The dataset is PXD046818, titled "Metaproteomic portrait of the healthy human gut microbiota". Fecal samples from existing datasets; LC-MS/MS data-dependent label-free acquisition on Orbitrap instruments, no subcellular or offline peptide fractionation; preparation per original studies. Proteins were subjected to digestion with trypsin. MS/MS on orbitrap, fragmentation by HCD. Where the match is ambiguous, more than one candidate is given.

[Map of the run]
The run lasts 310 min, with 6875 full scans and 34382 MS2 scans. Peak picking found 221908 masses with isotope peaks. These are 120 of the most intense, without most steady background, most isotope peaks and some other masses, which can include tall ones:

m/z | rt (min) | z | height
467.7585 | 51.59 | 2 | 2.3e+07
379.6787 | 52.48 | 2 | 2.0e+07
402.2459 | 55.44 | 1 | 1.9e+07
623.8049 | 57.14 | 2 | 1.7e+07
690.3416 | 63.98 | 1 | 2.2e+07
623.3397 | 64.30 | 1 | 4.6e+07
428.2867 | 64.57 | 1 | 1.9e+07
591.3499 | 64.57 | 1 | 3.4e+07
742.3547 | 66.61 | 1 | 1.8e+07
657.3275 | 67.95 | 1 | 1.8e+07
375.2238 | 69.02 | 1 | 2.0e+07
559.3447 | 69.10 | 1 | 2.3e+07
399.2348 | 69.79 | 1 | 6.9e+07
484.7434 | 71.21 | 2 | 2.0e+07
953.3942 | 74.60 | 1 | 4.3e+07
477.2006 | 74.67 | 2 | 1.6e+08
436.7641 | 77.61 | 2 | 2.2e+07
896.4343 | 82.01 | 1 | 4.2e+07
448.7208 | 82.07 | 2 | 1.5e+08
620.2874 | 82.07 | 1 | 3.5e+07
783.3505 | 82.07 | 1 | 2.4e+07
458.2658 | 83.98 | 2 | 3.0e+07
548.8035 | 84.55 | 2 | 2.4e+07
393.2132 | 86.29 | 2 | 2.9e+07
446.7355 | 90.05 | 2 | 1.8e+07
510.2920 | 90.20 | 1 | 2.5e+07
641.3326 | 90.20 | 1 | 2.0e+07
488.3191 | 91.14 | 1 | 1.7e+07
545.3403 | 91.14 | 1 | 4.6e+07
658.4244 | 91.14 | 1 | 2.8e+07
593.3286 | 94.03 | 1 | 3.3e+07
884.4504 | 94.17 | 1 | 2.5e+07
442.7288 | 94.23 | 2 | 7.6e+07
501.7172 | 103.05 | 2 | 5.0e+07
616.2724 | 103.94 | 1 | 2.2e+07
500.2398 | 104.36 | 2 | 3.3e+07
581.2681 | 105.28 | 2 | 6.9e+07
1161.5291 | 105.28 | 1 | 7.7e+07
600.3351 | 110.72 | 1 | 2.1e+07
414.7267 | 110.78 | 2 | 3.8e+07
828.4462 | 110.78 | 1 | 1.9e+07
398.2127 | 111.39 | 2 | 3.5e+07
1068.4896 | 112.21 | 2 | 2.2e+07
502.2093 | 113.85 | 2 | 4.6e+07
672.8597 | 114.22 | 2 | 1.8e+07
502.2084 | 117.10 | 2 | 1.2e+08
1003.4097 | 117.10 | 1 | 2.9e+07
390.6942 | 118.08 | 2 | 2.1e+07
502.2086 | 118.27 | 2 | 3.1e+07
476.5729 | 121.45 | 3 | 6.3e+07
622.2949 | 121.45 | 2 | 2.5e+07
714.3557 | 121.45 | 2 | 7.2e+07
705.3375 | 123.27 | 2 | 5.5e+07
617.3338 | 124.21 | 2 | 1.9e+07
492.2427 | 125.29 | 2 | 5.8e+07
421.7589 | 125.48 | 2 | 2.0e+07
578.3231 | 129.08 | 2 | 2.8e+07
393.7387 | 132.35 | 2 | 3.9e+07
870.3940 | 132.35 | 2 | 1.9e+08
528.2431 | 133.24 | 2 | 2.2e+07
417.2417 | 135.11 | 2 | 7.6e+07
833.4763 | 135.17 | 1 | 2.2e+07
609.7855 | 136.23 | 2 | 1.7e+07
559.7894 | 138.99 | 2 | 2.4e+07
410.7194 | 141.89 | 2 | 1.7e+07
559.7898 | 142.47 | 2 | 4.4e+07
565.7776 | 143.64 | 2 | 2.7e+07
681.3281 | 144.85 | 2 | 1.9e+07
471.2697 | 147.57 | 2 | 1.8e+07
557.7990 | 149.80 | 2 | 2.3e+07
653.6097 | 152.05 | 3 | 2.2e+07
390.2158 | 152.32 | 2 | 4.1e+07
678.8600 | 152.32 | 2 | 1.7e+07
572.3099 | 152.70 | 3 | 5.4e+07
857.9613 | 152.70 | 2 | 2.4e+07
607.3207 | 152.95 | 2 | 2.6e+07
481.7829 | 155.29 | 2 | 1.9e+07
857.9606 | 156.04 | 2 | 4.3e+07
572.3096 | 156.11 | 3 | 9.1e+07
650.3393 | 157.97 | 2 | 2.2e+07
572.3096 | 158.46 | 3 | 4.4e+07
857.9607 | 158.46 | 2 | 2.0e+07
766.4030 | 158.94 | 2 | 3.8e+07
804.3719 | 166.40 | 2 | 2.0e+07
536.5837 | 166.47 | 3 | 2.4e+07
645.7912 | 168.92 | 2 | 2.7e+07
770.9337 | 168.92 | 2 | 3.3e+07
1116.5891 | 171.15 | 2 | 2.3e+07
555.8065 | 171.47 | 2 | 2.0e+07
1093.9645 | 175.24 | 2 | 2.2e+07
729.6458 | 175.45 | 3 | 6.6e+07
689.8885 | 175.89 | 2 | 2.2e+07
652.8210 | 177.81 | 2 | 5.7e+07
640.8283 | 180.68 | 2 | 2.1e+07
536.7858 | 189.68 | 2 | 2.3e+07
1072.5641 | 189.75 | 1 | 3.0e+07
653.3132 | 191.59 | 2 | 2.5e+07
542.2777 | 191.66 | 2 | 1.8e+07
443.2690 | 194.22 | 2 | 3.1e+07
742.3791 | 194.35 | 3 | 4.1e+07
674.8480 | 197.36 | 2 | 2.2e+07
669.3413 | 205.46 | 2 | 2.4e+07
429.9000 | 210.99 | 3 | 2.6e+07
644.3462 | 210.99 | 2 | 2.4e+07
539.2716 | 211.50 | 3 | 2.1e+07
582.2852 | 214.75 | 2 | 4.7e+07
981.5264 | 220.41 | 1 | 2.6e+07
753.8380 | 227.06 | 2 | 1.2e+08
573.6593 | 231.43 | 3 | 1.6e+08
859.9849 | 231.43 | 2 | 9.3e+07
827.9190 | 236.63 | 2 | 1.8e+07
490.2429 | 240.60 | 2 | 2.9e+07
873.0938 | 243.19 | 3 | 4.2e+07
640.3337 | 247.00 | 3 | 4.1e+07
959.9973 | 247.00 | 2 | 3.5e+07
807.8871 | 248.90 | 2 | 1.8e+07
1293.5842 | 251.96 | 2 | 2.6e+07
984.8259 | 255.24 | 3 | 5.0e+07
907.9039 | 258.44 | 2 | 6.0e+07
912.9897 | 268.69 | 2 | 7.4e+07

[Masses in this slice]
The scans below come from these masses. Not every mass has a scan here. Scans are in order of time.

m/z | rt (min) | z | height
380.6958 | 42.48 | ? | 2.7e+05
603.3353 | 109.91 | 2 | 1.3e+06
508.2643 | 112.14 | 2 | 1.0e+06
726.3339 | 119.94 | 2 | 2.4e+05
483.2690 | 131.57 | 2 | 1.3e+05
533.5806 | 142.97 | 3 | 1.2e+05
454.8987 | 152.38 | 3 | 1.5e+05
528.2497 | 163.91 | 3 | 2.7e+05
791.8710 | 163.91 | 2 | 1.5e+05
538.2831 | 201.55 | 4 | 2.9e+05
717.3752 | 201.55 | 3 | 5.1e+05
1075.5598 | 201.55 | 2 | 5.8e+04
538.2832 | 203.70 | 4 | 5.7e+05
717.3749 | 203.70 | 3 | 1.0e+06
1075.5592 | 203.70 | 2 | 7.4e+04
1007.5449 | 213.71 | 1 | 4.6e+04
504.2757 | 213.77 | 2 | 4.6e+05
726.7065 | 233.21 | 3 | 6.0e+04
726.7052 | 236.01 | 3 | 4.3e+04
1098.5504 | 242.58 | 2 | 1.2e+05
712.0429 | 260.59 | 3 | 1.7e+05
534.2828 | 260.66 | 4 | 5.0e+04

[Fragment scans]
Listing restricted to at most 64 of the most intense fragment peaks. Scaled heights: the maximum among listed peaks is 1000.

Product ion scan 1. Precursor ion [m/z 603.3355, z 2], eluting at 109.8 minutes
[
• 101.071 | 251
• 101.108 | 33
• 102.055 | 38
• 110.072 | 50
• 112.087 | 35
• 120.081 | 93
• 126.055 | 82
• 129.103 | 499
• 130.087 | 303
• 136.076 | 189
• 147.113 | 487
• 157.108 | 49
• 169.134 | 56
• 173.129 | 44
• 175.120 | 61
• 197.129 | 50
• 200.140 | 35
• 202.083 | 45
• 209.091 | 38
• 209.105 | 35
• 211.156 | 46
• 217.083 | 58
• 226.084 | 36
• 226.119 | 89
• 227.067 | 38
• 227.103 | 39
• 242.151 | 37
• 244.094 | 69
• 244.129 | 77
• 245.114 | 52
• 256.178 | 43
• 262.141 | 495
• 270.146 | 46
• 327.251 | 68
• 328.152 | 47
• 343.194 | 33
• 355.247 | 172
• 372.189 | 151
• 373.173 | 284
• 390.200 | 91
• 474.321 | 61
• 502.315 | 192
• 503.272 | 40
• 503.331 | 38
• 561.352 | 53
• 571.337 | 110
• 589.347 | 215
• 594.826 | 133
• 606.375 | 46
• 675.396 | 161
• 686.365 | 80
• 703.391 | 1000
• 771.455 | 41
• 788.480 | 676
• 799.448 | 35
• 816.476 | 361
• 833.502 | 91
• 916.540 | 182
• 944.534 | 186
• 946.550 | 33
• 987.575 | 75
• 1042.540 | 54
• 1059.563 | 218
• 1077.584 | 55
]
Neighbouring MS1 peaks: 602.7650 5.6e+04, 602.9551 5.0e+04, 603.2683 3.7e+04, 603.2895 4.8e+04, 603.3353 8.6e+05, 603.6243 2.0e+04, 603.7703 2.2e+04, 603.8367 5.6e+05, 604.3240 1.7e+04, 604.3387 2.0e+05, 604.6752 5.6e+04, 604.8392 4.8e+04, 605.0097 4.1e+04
Proposed peptide: RVVFSNLQDK
Confidence: confident, 99%
Labelled peaks: 101.07 imm(Q) | 101.11 imm(K) | 112.09 imm(R-NH3) | 120.08 imm(F) | 129.10 y1-H2O | 130.09 y1-NH3 | 147.11 y1 | 202.08 int SN | 242.15 int LQ | 244.09 int QD | 244.13 y2-H2O | 245.11 y2-NH3 | 256.18 b2 | 262.14 y2 | 327.25 a3 | 343.19 b6-H2O++ | 355.25 b3 | 372.19 y3-H2O | 373.17 y3-NH3 | 390.20 y3 | 474.32 a4 | 502.32 b4 | 561.35 a5 | 571.34 b5-H2O | 589.35 b5 | 594.83 parent-NH3++ | 675.40 a6 | 686.37 b6-NH3 | 703.39 b6 | 788.48 a7 | 799.45 b7-NH3 | 816.48 b7 | 916.54 a8 | 944.53 b8 | 1042.54 b9-NH3 | 1059.56 b9

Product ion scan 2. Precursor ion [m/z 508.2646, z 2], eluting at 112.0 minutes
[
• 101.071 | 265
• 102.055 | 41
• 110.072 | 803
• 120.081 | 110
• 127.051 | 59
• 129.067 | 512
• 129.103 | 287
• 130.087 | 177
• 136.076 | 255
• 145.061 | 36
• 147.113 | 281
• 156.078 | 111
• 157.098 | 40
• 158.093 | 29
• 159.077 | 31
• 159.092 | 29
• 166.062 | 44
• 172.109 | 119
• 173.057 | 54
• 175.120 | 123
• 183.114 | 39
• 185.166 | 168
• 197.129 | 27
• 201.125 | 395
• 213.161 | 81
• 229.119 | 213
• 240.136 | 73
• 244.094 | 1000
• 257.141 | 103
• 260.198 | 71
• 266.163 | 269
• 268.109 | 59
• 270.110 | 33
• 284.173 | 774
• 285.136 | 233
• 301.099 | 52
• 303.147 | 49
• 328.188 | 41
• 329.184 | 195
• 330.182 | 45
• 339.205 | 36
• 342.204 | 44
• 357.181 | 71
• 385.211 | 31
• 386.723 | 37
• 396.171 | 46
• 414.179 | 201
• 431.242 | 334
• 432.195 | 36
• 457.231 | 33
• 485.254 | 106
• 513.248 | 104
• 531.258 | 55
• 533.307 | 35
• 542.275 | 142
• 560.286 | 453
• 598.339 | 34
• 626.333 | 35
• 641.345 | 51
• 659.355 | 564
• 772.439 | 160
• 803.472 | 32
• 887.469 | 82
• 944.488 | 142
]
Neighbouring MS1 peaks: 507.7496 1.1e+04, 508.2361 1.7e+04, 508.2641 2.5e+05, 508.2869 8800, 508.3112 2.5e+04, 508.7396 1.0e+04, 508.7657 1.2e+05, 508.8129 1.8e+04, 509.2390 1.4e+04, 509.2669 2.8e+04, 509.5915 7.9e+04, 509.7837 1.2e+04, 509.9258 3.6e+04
Proposed peptide: AGDLVEFHK
Confidence: confident, 99%
Labelled peaks: 101.07 a2 | 102.06 imm(E) | 110.07 imm(H) | 120.08 imm(F) | 129.07 b2 | 129.10 y1-H2O | 130.09 y1-NH3 | 145.06 int GD-CO | 147.11 y1 | 173.06 int GD | 185.17 int LV-CO | 201.13 int DL-CO | 213.16 int LV | 229.12 int DL | 244.09 b3 | 257.14 int FH-CO | 266.16 y2-H2O | 284.17 y2 | 285.14 int FH | 328.19 int DLV | 329.18 a4 | 330.18 y5++ | 342.20 int LVE | 357.18 b4 | 385.21 int GDLV | 386.72 y6++ | 396.17 int EFH-H2O | 414.18 int EFH | 431.24 y3 | 457.23 int DLVE | 513.25 int VEFH | 542.28 y4-H2O | 560.29 y4 | 641.35 y5-H2O | 659.36 y5 | 772.44 y6 | 887.47 y7 | 944.49 y8

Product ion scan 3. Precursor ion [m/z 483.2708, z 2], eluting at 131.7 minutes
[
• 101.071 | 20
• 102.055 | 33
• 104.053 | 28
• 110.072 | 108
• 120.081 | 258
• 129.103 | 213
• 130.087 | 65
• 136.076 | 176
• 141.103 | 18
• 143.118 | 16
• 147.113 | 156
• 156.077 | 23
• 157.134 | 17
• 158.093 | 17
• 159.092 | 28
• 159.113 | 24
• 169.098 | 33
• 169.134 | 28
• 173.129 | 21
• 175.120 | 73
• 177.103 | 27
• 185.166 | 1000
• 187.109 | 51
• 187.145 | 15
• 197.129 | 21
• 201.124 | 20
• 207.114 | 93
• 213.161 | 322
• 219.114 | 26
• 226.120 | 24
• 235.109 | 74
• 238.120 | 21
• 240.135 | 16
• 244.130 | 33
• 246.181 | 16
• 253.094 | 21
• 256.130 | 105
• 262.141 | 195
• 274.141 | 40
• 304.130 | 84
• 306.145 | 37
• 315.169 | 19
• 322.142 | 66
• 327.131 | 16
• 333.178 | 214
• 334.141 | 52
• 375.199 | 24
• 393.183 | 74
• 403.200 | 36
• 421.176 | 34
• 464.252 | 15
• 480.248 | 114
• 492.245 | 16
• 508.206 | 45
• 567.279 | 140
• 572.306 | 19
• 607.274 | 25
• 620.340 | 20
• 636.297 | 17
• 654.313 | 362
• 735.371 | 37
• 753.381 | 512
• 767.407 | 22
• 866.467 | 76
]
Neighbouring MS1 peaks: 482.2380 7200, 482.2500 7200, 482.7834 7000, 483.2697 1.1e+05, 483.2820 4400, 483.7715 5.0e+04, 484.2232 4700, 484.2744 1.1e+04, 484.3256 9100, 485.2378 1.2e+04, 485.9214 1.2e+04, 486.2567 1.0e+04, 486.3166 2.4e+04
Proposed peptide: VIVSSFADK
Confidence: confident, 99%
Labelled peaks: 120.08 imm(F) | 129.10 y1-H2O | 130.09 y1-NH3 | 147.11 y1 | 159.11 int VS-CO | 169.10 int VS-H2O | 185.17 a2 | 187.11 int VS | 207.11 int SF-CO | 213.16 b2 | 219.11 int FA | 235.11 int SF | 244.13 y2-H2O | 256.13 int VSS-H2O | 262.14 y2 | 274.14 int VSS | 304.13 int SSF-H2O | 306.15 int SFA | 315.17 y3-H2O | 322.14 int SSF | 333.18 y3 | 334.14 int FAD | 421.18 int SFAD | 480.25 y4 | 567.28 y5 | 636.30 y6-H2O | 654.31 y6 | 735.37 y7-H2O | 753.38 y7 | 866.47 y8

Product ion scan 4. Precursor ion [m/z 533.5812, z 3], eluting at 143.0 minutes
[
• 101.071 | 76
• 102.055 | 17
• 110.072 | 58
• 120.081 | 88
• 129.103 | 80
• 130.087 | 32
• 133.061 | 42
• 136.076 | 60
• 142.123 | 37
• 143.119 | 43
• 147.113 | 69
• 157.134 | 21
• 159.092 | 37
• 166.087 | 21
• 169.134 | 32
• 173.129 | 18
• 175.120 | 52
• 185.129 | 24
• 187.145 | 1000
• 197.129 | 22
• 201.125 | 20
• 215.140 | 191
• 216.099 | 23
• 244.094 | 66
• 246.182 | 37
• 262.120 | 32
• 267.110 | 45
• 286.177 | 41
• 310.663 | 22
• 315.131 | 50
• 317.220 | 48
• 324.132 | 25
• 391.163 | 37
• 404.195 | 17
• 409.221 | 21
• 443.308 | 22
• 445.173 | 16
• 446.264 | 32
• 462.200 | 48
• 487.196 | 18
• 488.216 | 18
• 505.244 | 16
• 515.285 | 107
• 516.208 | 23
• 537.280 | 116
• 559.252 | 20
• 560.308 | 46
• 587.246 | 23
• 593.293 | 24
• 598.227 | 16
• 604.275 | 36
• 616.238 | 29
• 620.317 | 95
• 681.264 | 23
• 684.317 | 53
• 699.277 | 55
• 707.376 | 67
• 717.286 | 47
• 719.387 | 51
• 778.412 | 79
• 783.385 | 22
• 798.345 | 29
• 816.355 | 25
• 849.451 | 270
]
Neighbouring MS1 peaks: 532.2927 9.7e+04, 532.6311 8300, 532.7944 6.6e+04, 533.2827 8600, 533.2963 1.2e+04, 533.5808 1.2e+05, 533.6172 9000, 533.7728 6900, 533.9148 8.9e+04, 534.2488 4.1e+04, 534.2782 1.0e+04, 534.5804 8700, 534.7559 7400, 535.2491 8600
Proposed peptide: EHGYETVVM[Oxidation]GASFR
Confidence: confident, 99%
Labelled peaks: 102.06 a1 | 110.07 imm(H) | 120.08 imm(F) | 136.08 imm(Y) | 175.12 y1 | 267.11 b2 | 324.13 b3 | 409.22 y3 | 487.20 b4 | 537.28 y5 | 598.23 b5-H2O | 616.24 b5 | 620.32 y6-CH4SO | 684.32 y6 | 699.28 b6-H2O | 717.29 b6 | 719.39 y7-CH4SO | 783.39 y7 | 798.35 b7-H2O | 816.36 b7

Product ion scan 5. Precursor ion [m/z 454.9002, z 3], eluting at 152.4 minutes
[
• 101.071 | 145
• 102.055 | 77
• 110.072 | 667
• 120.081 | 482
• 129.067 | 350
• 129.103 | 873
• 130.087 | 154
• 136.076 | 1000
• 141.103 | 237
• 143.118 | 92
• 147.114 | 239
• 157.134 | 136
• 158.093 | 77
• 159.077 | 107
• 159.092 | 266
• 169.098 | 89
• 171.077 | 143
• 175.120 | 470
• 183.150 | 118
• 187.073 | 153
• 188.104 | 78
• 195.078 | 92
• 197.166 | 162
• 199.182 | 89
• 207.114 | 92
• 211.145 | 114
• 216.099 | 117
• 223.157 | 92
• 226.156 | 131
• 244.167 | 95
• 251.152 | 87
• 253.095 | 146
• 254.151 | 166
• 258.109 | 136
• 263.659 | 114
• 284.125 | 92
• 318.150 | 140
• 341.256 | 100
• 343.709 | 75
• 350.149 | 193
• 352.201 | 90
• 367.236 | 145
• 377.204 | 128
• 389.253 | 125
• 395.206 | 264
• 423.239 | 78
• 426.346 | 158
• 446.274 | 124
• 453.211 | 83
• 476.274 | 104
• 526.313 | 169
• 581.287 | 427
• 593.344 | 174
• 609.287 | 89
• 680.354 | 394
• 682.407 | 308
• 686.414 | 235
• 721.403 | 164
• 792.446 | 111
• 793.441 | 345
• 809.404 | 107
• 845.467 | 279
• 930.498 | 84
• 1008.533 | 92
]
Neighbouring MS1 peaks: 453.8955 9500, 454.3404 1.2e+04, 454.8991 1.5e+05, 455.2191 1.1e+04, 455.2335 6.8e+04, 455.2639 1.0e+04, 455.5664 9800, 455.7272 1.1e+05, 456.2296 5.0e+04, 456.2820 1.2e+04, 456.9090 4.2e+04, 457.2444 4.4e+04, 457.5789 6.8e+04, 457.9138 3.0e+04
Proposed peptide: PADAYYGVHTLR
Confidence: confident, 99%
Labelled peaks: 110.07 imm(H) | 136.08 imm(Y) | 141.10 a2 | 158.09 y1-NH3 | 169.10 b2 | 175.12 y1 | 258.11 int ADA | 263.66 y4++ | 284.13 b3 | 352.20 int HTL | 389.25 y3 | 395.21 int GVHT | 423.24 y7++ | 526.31 y4 | 682.41 y6 | 845.47 y7 | 1008.53 y8

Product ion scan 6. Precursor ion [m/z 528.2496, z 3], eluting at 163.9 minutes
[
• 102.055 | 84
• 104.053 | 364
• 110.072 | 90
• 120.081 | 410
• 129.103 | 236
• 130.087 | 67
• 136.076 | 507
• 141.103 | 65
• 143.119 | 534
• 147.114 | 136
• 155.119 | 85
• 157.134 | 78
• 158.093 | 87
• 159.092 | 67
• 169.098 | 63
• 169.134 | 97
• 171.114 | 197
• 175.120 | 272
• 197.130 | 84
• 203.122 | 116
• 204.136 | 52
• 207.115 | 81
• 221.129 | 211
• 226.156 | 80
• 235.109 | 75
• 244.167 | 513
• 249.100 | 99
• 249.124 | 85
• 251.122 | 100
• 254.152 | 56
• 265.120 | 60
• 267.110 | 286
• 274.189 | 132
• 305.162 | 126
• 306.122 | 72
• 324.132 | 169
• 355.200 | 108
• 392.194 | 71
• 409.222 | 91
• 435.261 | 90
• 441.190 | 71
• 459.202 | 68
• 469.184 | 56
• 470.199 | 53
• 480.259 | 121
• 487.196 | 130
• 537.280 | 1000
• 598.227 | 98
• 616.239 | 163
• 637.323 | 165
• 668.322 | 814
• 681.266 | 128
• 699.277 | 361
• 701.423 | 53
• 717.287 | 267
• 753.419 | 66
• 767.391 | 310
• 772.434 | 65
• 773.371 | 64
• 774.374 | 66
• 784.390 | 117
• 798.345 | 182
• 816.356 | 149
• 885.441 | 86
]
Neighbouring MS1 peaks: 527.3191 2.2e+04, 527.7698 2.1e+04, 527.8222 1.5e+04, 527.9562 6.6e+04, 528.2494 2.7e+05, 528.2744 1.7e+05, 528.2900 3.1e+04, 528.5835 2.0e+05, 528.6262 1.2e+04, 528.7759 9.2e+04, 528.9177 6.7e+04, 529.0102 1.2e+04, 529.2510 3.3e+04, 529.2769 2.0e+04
Compared with scan 4, the neutral mass is about 15.99 Da lighter. Recurring here: scan 4's b3, b4, b5, b6, b7, y1, y3 and y5. Moved by the same mass: that scan's y6 to 668.32, y7 to 767.39.
Proposed peptide: EHGYETVVMGASFR
Confidence: confident, 99%
Labelled peaks: 102.06 a1 | 104.05 imm(M) | 110.07 imm(H) | 120.08 imm(F) | 136.08 imm(Y) | 158.09 y1-NH3 | 175.12 y1 | 207.12 int SF-CO | 235.11 int SF | 249.10 b2-H2O | 267.11 b2 | 305.16 y2-NH3 | 306.12 b3-H2O | 324.13 b3 | 392.19 y3-NH3 | 409.22 y3 | 459.20 a4 | 469.18 b4-H2O | 480.26 y4 | 487.20 b4 | 537.28 y5 | 598.23 b5-H2O | 616.24 b5 | 668.32 y6 | 699.28 b6-H2O | 717.29 b6 | 767.39 y7 | 798.35 b7-H2O | 816.36 b7

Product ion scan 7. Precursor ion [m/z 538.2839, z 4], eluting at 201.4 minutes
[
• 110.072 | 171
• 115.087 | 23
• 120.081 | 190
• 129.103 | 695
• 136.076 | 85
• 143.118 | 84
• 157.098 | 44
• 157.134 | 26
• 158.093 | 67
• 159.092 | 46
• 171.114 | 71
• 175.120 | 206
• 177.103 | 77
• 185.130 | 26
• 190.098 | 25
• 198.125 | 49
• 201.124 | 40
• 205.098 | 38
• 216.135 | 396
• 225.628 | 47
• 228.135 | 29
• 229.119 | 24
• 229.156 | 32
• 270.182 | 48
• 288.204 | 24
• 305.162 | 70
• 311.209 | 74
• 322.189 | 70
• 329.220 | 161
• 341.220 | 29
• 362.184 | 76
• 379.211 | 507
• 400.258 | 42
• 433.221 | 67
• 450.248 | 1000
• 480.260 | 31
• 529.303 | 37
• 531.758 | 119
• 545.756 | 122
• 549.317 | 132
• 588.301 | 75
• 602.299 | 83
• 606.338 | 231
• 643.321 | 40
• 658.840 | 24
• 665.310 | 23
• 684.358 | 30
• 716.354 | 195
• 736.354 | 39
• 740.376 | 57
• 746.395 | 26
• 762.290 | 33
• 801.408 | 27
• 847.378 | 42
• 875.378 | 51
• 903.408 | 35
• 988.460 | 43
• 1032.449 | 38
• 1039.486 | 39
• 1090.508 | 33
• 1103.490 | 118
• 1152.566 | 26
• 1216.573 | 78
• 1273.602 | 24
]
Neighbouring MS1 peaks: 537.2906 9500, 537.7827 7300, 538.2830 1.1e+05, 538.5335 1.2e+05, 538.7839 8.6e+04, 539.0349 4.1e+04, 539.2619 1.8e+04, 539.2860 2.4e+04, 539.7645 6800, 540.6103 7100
Proposed peptide: SKIAEYM[Oxidation]NHLIDIGVAGFR
Confidence: confident, 99%
Labelled peaks: 110.07 imm(H) | 120.08 imm(F) | 129.10 int GV-CO | 136.08 imm(Y) | 143.12 int IG-CO | 157.10 int GV | 157.13 int IA-CO | 158.09 y1-NH3 | 171.11 int IG | 175.12 y1 | 177.10 int GF-CO | 185.13 int IA | 198.13 b2-H2O | 201.12 int ID-CO | 205.10 int GF | 216.14 b2 | 225.63 y4++ | 228.14 int GVA | 229.12 int ID | 270.18 int IGV | 305.16 y2-NH3 | 311.21 b3-H2O | 322.19 y2 | 329.22 b3 | 341.22 int IGVA | 362.18 y3-NH3 | 379.21 y3 | 400.26 b4 | 433.22 y4-NH3 | 450.25 y4 | 529.30 b5 | 545.76 b9++ | 549.32 y5 | 602.30 b10++ | 606.34 y6 | 658.84 b11++ | 716.35 b12++ | 801.41 b14++ | 1090.51 b9

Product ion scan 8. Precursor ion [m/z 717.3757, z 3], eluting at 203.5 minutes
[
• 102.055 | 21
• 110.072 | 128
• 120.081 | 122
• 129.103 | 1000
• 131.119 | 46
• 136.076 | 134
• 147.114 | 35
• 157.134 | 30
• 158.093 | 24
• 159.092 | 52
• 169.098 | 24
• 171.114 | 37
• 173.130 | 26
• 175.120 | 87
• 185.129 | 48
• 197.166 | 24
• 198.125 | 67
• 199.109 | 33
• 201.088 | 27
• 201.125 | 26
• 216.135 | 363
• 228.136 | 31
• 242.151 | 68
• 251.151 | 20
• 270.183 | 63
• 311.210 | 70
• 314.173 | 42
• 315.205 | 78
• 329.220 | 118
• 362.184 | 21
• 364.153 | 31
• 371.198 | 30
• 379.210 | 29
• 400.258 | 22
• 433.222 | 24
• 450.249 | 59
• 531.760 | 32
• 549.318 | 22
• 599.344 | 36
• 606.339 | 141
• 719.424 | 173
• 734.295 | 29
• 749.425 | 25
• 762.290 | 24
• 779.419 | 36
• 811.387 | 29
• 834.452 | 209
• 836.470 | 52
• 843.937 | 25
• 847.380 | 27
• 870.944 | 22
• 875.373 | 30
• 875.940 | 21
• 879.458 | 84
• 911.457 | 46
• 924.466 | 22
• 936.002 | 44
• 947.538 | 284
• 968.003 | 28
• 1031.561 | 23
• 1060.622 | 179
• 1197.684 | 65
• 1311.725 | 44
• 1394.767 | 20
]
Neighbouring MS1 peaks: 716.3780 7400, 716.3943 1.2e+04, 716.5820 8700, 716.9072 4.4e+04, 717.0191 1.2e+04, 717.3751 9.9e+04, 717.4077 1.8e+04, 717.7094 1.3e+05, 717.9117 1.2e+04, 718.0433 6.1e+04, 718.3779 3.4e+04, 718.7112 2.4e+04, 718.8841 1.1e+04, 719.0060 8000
Same neutral mass as scan 7, at another charge, but 2 min later. Recurring here: scan 7's b2, b3, b4, y1, y3, y4, y5 and y6.
Proposed peptide: SKIAEYM[Oxidation]NHLIDIGVAGFR
Confidence: confident, 99%
Labelled peaks: 102.06 imm(E) | 110.07 imm(H) | 120.08 imm(F) | 136.08 imm(Y) | 157.13 int IA-CO | 158.09 y1-NH3 | 171.11 int IG | 175.12 y1 | 185.13 int IA | 198.13 b2-H2O | 199.11 b2-NH3 | 201.09 int AE | 216.14 b2 | 228.14 int GVA | 251.15 int HL | 270.18 int IGV | 311.21 b3-H2O | 314.17 int IAE | 329.22 b3 | 362.18 y3-NH3 | 364.15 int AEY | 379.21 y3 | 400.26 b4 | 433.22 y4-NH3 | 450.25 y4 | 549.32 y5 | 599.34 y11++ | 606.34 y6 | 719.42 y7 | 834.45 y8 | 843.94 y15-CH4SO++ | 875.94 y15++ | 879.46 y16-CH4SO++ | 911.46 y16++ | 936.00 y17-CH4SO++ | 947.54 y9 | 968.00 y17++ | 1060.62 y10 | 1197.68 y11 | 1311.73 y12 | 1394.77 y13-CH4SO

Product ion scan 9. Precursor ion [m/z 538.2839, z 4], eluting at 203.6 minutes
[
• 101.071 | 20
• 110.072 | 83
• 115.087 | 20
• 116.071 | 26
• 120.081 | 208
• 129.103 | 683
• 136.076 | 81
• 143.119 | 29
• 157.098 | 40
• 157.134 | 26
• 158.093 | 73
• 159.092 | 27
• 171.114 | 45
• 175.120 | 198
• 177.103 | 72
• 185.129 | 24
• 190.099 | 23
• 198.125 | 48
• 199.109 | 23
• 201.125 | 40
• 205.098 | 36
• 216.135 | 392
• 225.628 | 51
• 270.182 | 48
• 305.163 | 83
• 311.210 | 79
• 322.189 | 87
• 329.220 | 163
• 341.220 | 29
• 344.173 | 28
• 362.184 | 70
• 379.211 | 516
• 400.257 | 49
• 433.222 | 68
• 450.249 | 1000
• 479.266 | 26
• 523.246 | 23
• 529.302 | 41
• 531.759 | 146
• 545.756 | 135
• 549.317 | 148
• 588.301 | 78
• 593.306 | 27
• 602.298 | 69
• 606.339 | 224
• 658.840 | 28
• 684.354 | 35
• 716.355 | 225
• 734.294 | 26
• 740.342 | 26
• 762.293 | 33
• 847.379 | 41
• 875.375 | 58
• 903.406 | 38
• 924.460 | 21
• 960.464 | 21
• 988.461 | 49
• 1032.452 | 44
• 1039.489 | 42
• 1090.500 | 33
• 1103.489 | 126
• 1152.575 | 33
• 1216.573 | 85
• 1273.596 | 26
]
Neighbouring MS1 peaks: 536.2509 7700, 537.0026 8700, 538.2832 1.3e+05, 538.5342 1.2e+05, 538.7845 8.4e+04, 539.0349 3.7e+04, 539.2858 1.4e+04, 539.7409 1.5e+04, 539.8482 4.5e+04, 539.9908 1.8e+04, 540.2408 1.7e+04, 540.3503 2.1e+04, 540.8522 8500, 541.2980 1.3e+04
Same precursor as scan 7, but 2 min later. The peaks in common include scan 7's b12++, y1, y2, y3, y4, y4++, y5 and y6.
Proposed peptide: SKIAEYM[Oxidation]NHLIDIGVAGFR
Confidence: confident, 99%
Labelled peaks: 110.07 imm(H) | 120.08 imm(F) | 129.10 int GV-CO | 136.08 imm(Y) | 143.12 int IG-CO | 157.10 int GV | 157.13 int IA-CO | 158.09 y1-NH3 | 171.11 int IG | 175.12 y1 | 177.10 int GF-CO | 185.13 int IA | 198.13 b2-H2O | 199.11 b2-NH3 | 205.10 int GF | 216.14 b2 | 225.63 y4++ | 270.18 int IGV | 305.16 y2-NH3 | 311.21 b3-H2O | 322.19 y2 | 329.22 b3 | 341.22 int IGVA | 362.18 y3-NH3 | 379.21 y3 | 400.26 b4 | 433.22 y4-NH3 | 450.25 y4 | 479.27 int HLID | 529.30 b5 | 545.76 b9++ | 549.32 y5 | 602.30 b10++ | 606.34 y6 | 658.84 b11++ | 716.36 b12++ | 1090.50 b9

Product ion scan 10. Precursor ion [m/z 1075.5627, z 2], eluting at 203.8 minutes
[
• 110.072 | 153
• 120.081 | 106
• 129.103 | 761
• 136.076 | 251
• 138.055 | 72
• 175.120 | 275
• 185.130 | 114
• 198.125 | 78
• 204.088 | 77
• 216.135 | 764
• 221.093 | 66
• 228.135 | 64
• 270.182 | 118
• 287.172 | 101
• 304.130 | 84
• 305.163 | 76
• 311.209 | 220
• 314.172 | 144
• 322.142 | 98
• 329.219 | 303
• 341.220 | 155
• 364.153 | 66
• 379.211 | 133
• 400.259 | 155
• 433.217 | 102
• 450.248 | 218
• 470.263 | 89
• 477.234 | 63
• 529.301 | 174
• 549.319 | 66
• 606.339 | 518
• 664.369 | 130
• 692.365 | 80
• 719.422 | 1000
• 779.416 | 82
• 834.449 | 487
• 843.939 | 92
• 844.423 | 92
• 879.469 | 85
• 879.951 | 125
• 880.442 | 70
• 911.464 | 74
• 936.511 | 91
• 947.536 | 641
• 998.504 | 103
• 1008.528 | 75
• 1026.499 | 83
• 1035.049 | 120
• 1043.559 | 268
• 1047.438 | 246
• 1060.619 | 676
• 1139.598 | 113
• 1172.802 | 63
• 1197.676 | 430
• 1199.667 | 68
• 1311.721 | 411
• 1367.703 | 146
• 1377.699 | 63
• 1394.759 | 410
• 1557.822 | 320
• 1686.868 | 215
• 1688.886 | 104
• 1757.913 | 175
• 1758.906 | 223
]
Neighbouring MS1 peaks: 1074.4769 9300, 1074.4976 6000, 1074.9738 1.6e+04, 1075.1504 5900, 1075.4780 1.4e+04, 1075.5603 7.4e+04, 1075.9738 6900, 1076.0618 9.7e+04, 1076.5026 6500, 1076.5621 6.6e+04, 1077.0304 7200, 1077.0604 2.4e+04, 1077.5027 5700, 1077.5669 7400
The same neutral mass as scan 7, in a different charge state, but 2 min later. Shared peaks include that scan's b3, b4, b5, y1, y3, y4, y5 and y6.
Proposed peptide: SKIAEYM[Oxidation]NHLIDIGVAGFR
Confidence: confident, 99%
Labelled peaks: 110.07 imm(H) | 120.08 imm(F) | 136.08 imm(Y) | 175.12 y1 | 185.13 int IA | 198.13 b2-H2O | 216.14 b2 | 228.14 int GVA | 270.18 int IGV | 305.16 y2-NH3 | 311.21 b3-H2O | 314.17 int IAE | 329.22 b3 | 341.22 int IGVA | 364.15 int AEY | 379.21 y3 | 400.26 b4 | 433.22 y4-NH3 | 450.25 y4 | 477.23 int IAEY | 529.30 b5 | 549.32 y5 | 606.34 y6 | 664.37 a6 | 692.37 b6 | 719.42 y7 | 834.45 y8 | 911.46 y16++ | 947.54 y9 | 1026.50 b9-CH4SO | 1043.56 parent-CH4SO++ | 1060.62 y10 | 1197.68 y11 | 1311.72 y12 | 1367.70 b12-CH4SO | 1394.76 y13-CH4SO | 1557.82 y14-CH4SO | 1686.87 y15-CH4SO | 1757.91 y16-CH4SO | 1758.91 y16-CH4SO iso1

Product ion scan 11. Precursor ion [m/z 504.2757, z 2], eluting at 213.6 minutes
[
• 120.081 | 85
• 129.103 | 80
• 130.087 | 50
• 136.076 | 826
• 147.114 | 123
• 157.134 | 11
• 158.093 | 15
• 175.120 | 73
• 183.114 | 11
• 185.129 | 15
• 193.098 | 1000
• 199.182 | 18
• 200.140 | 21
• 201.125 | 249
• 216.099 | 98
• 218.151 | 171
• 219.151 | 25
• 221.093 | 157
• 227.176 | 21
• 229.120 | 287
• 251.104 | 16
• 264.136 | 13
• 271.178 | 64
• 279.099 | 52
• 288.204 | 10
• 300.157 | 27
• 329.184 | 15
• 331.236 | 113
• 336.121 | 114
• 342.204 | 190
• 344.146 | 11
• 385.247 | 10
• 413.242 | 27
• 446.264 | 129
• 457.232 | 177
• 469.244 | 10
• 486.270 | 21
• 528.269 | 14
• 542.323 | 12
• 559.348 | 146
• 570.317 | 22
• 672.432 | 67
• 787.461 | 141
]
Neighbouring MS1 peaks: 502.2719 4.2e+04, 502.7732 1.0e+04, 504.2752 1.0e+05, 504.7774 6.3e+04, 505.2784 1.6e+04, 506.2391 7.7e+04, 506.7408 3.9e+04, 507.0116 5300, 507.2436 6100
Proposed peptide: GYDILDLAK
Confidence: confident, 99%
Labelled peaks: 129.10 y1-H2O | 130.09 y1-NH3 | 136.08 imm(Y) | 147.11 y1 | 157.13 int LA-CO | 185.13 int LA | 193.10 a2 | 199.18 int IL-CO | 200.14 y2-H2O | 201.13 y2-NH3 | 218.15 y2 | 221.09 b2 | 227.18 int IL | 229.12 int DI | 251.10 int YD-CO | 279.10 int YD | 300.16 int DLA | 331.24 y3 | 336.12 b3 | 342.20 int DIL | 413.24 int LDLA | 446.26 y4 | 457.23 int DILD | 542.32 y5-NH3 | 559.35 y5 | 672.43 y6 | 787.46 y7

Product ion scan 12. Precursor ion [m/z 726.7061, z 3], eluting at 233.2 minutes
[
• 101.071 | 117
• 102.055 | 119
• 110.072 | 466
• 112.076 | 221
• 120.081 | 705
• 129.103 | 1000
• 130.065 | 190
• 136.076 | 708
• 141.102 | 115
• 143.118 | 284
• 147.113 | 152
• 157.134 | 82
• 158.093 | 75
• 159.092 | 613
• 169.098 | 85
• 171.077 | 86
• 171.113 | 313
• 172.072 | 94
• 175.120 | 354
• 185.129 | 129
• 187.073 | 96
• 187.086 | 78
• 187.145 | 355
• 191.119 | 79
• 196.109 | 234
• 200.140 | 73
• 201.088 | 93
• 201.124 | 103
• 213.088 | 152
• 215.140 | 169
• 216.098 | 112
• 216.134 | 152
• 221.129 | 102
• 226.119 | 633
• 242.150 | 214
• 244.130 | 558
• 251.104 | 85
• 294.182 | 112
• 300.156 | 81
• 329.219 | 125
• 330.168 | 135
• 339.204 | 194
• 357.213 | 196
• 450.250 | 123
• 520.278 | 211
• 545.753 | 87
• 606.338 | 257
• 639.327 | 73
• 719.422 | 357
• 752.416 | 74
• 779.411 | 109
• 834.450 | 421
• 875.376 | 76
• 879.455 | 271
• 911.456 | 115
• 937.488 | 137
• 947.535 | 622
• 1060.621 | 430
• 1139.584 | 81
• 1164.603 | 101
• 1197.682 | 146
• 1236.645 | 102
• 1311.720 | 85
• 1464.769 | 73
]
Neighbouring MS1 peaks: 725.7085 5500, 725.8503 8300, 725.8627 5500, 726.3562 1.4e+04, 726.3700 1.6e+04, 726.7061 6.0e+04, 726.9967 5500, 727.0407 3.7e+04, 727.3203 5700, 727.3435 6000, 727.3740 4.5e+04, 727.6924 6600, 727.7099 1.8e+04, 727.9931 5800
Against scan 10, this peptide measures about 27.99 Da heavier. The peaks in common include scan 10's y6, y7, y8, y9, y10, y11, y12 and y16++. Moved by the same mass: that scan's b3 to 357.21.
Proposed peptide: [Formyl]-SKIAEYM[Oxidation]NHLIDIGVAGFR
Confidence: possible, 55%
Close rivals: SK[Formyl]IAEYM[Oxidation]NHLIDIGVAGFR (unlikely, 20%); S[Formyl]KIAEYM[Oxidation]NHLIDIGVAGFR (unlikely, 15%)
The fragments leave the site open.
Labelled peaks (best match): 102.06 imm(E) | 110.07 imm(H) | 120.08 imm(F) | 136.08 imm(Y) | 143.12 int IG-CO | 157.13 int IA-CO | 158.09 y1-NH3 | 171.11 int IG | 175.12 y1 | 185.13 int IA | 201.09 int AE | 216.13 a2 | 226.12 b2-H2O | 244.13 b2 | 329.22 a3 | 339.20 b3-H2O | 357.21 b3 | 450.25 y4 | 606.34 y6 | 719.42 y7 | 834.45 y8 | 879.46 y16-CH4SO++ | 911.46 y16++ | 947.54 y9 | 1060.62 y10 | 1197.68 y11 | 1311.72 y12

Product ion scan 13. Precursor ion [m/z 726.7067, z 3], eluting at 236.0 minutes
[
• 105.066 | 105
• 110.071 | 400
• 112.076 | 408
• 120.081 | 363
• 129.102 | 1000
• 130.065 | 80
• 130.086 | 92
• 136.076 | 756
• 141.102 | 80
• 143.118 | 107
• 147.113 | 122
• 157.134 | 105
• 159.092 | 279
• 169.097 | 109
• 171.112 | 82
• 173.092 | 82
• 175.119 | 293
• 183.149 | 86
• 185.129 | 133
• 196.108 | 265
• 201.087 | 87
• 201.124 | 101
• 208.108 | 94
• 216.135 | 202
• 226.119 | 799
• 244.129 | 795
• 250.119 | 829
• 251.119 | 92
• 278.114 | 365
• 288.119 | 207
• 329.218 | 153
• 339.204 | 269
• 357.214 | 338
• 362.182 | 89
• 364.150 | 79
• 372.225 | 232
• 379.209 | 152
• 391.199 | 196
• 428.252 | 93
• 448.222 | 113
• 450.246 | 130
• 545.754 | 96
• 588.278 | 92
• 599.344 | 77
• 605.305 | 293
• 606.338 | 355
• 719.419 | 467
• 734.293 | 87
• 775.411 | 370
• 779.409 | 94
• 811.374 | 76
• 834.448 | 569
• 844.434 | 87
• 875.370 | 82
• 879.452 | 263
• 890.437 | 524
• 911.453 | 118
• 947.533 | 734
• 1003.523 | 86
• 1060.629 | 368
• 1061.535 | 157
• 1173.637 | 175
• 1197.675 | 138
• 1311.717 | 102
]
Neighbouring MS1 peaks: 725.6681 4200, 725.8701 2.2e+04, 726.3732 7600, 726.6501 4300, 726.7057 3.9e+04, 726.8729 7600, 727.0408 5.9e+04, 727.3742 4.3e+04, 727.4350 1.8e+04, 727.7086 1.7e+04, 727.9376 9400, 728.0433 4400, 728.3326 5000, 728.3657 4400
Proposed peptide: [Formyl]-SKIAEYM[Oxidation]NHLIDIGVAGFR
Confidence: possible, 40%
Close rivals: SK[Formyl]IAEYM[Oxidation]NHLIDIGVAGFR (possible, 40%); S[Formyl]KIAEYM[Oxidation]NHLIDIGVAGFR (unlikely, 10%)
The fragments leave the site open.
Labelled peaks (best match): 110.07 imm(H) | 120.08 imm(F) | 136.08 imm(Y) | 143.12 int IG-CO | 157.13 int IA-CO | 171.11 int IG | 173.09 int AE-CO | 175.12 y1 | 185.13 int IA | 201.09 int AE | 216.14 a2 | 226.12 b2-H2O | 244.13 b2 | 329.22 a3 | 339.20 b3-H2O | 357.21 b3 | 362.18 y3-NH3 | 364.15 int AEY | 379.21 y3 | 428.25 b4 | 450.25 y4 | 599.34 y11++ | 606.34 y6 | 719.42 y7 | 834.45 y8 | 879.45 y16-CH4SO++ | 911.45 y16++ | 947.53 y9 | 1197.68 y11 | 1311.72 y12

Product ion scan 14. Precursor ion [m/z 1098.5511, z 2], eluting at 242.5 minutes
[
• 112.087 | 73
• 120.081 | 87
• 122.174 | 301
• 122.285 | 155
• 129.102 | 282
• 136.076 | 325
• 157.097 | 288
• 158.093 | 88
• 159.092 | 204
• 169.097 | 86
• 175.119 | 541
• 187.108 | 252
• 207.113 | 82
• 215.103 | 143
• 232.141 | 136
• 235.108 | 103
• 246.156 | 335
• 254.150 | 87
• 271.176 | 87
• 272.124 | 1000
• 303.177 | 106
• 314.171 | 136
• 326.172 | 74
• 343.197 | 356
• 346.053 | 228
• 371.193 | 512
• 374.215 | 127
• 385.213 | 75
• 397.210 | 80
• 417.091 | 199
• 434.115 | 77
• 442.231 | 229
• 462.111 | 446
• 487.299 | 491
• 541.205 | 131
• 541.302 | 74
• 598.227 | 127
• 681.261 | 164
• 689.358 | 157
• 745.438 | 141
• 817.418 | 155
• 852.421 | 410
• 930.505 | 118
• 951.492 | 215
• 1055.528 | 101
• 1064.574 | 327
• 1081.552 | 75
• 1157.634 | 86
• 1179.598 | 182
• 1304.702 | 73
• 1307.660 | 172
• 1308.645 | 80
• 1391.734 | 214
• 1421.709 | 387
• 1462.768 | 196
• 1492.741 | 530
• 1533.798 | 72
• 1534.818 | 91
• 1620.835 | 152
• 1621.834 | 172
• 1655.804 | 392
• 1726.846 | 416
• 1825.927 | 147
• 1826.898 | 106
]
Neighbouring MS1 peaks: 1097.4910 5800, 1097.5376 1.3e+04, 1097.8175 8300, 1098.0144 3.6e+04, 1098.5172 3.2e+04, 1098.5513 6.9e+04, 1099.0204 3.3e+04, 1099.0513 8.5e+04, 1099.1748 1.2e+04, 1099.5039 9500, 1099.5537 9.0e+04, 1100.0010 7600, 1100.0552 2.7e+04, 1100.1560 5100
Proposed peptide: GVDVVAYANQDLVYSDLAAGR
Confidence: confident, 99%
Labelled peaks: 112.09 imm(R-NH3) | 129.10 a2 | 136.08 imm(Y) | 157.10 b2 | 158.09 y1-NH3 | 175.12 y1 | 187.11 int VD-CO | 207.11 int AY-CO | 215.10 int VD | 232.14 y2 | 235.11 int AY | 272.12 b3 | 303.18 y3 | 314.17 int VDV | 343.20 a4 | 371.19 b4 | 374.22 y4 | 487.30 y5 | 541.30 b6 | 689.36 y7 | 852.42 y8 | 951.49 y9 | 1064.57 y10 | 1179.60 y11 | 1307.66 y12 | 1421.71 y13 | 1492.74 y14 | 1655.80 y15 | 1726.85 y16

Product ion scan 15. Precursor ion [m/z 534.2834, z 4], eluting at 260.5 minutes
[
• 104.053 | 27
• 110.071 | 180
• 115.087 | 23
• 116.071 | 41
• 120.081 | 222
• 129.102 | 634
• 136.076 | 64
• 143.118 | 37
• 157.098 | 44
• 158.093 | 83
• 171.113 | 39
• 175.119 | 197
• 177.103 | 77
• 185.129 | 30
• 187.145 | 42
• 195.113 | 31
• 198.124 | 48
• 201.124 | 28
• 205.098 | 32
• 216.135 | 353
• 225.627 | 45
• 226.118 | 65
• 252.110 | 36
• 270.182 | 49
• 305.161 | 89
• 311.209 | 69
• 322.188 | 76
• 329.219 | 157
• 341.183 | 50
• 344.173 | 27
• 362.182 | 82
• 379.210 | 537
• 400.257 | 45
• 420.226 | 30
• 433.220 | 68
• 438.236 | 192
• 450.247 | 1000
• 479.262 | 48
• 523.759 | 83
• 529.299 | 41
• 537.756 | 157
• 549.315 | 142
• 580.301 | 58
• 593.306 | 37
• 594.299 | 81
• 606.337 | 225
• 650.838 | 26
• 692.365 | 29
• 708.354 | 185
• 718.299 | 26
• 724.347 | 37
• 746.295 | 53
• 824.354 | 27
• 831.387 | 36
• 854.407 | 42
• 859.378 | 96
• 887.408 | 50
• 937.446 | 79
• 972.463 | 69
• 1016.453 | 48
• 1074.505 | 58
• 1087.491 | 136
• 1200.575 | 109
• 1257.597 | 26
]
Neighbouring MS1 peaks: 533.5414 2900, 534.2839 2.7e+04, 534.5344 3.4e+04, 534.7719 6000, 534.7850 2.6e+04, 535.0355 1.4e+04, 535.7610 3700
Against scan 8, the neutral mass is about 16.00 Da lighter. Recurring here: that scan's b2, b3, b4, y1, y3, y4, y5 and y6.
Proposed peptide: SKIAEYMNHLIDIGVAGFR
Confidence: confident, 99%
Labelled peaks: 104.05 imm(M) | 110.07 imm(H) | 120.08 imm(F) | 129.10 int GV-CO | 136.08 imm(Y) | 143.12 int IG-CO | 157.10 int GV | 158.09 y1-NH3 | 171.11 int IG | 175.12 y1 | 177.10 int GF-CO | 185.13 int IA | 198.12 b2-H2O | 205.10 int GF | 216.14 b2 | 225.63 y4++ | 252.11 int NH | 270.18 int IGV | 305.16 y2-NH3 | 311.21 b3-H2O | 322.19 y2 | 329.22 b3 | 362.18 y3-NH3 | 379.21 y3 | 400.26 b4 | 433.22 y4-NH3 | 450.25 y4 | 479.26 int HLID | 529.30 b5 | 537.76 b9++ | 549.32 y5 | 594.30 b10++ | 606.34 y6 | 650.84 b11++ | 692.37 b6 | 708.35 b12++ | 937.45 b8 | 1074.51 b9

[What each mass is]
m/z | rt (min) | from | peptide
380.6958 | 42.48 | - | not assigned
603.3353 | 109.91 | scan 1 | RVVFSNLQDK
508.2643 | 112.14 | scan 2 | AGDLVEFHK
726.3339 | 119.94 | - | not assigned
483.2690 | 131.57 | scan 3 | VIVSSFADK
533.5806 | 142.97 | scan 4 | EHGYETVVM[Oxidation]GASFR
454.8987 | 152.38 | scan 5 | PADAYYGVHTLR
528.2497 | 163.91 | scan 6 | EHGYETVVMGASFR
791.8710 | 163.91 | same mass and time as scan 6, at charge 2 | EHGYETVVMGASFR
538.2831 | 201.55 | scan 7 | SKIAEYM[Oxidation]NHLIDIGVAGFR
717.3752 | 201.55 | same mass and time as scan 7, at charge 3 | SKIAEYM[Oxidation]NHLIDIGVAGFR
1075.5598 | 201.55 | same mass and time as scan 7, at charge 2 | SKIAEYM[Oxidation]NHLIDIGVAGFR
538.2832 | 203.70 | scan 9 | SKIAEYM[Oxidation]NHLIDIGVAGFR
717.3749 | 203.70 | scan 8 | SKIAEYM[Oxidation]NHLIDIGVAGFR
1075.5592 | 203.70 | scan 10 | SKIAEYM[Oxidation]NHLIDIGVAGFR
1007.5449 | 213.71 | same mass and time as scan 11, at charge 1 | GYDILDLAK
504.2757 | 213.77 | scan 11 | GYDILDLAK
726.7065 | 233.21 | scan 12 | [Formyl]-SKIAEYM[Oxidation]NHLIDIGVAGFR (site uncertain)
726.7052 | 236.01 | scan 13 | [Formyl]-SKIAEYM[Oxidation]NHLIDIGVAGFR (site uncertain)
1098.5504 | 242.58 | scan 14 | GVDVVAYANQDLVYSDLAAGR
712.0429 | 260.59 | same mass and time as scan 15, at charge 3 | SKIAEYMNHLIDIGVAGFR
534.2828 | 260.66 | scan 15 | SKIAEYMNHLIDIGVAGFR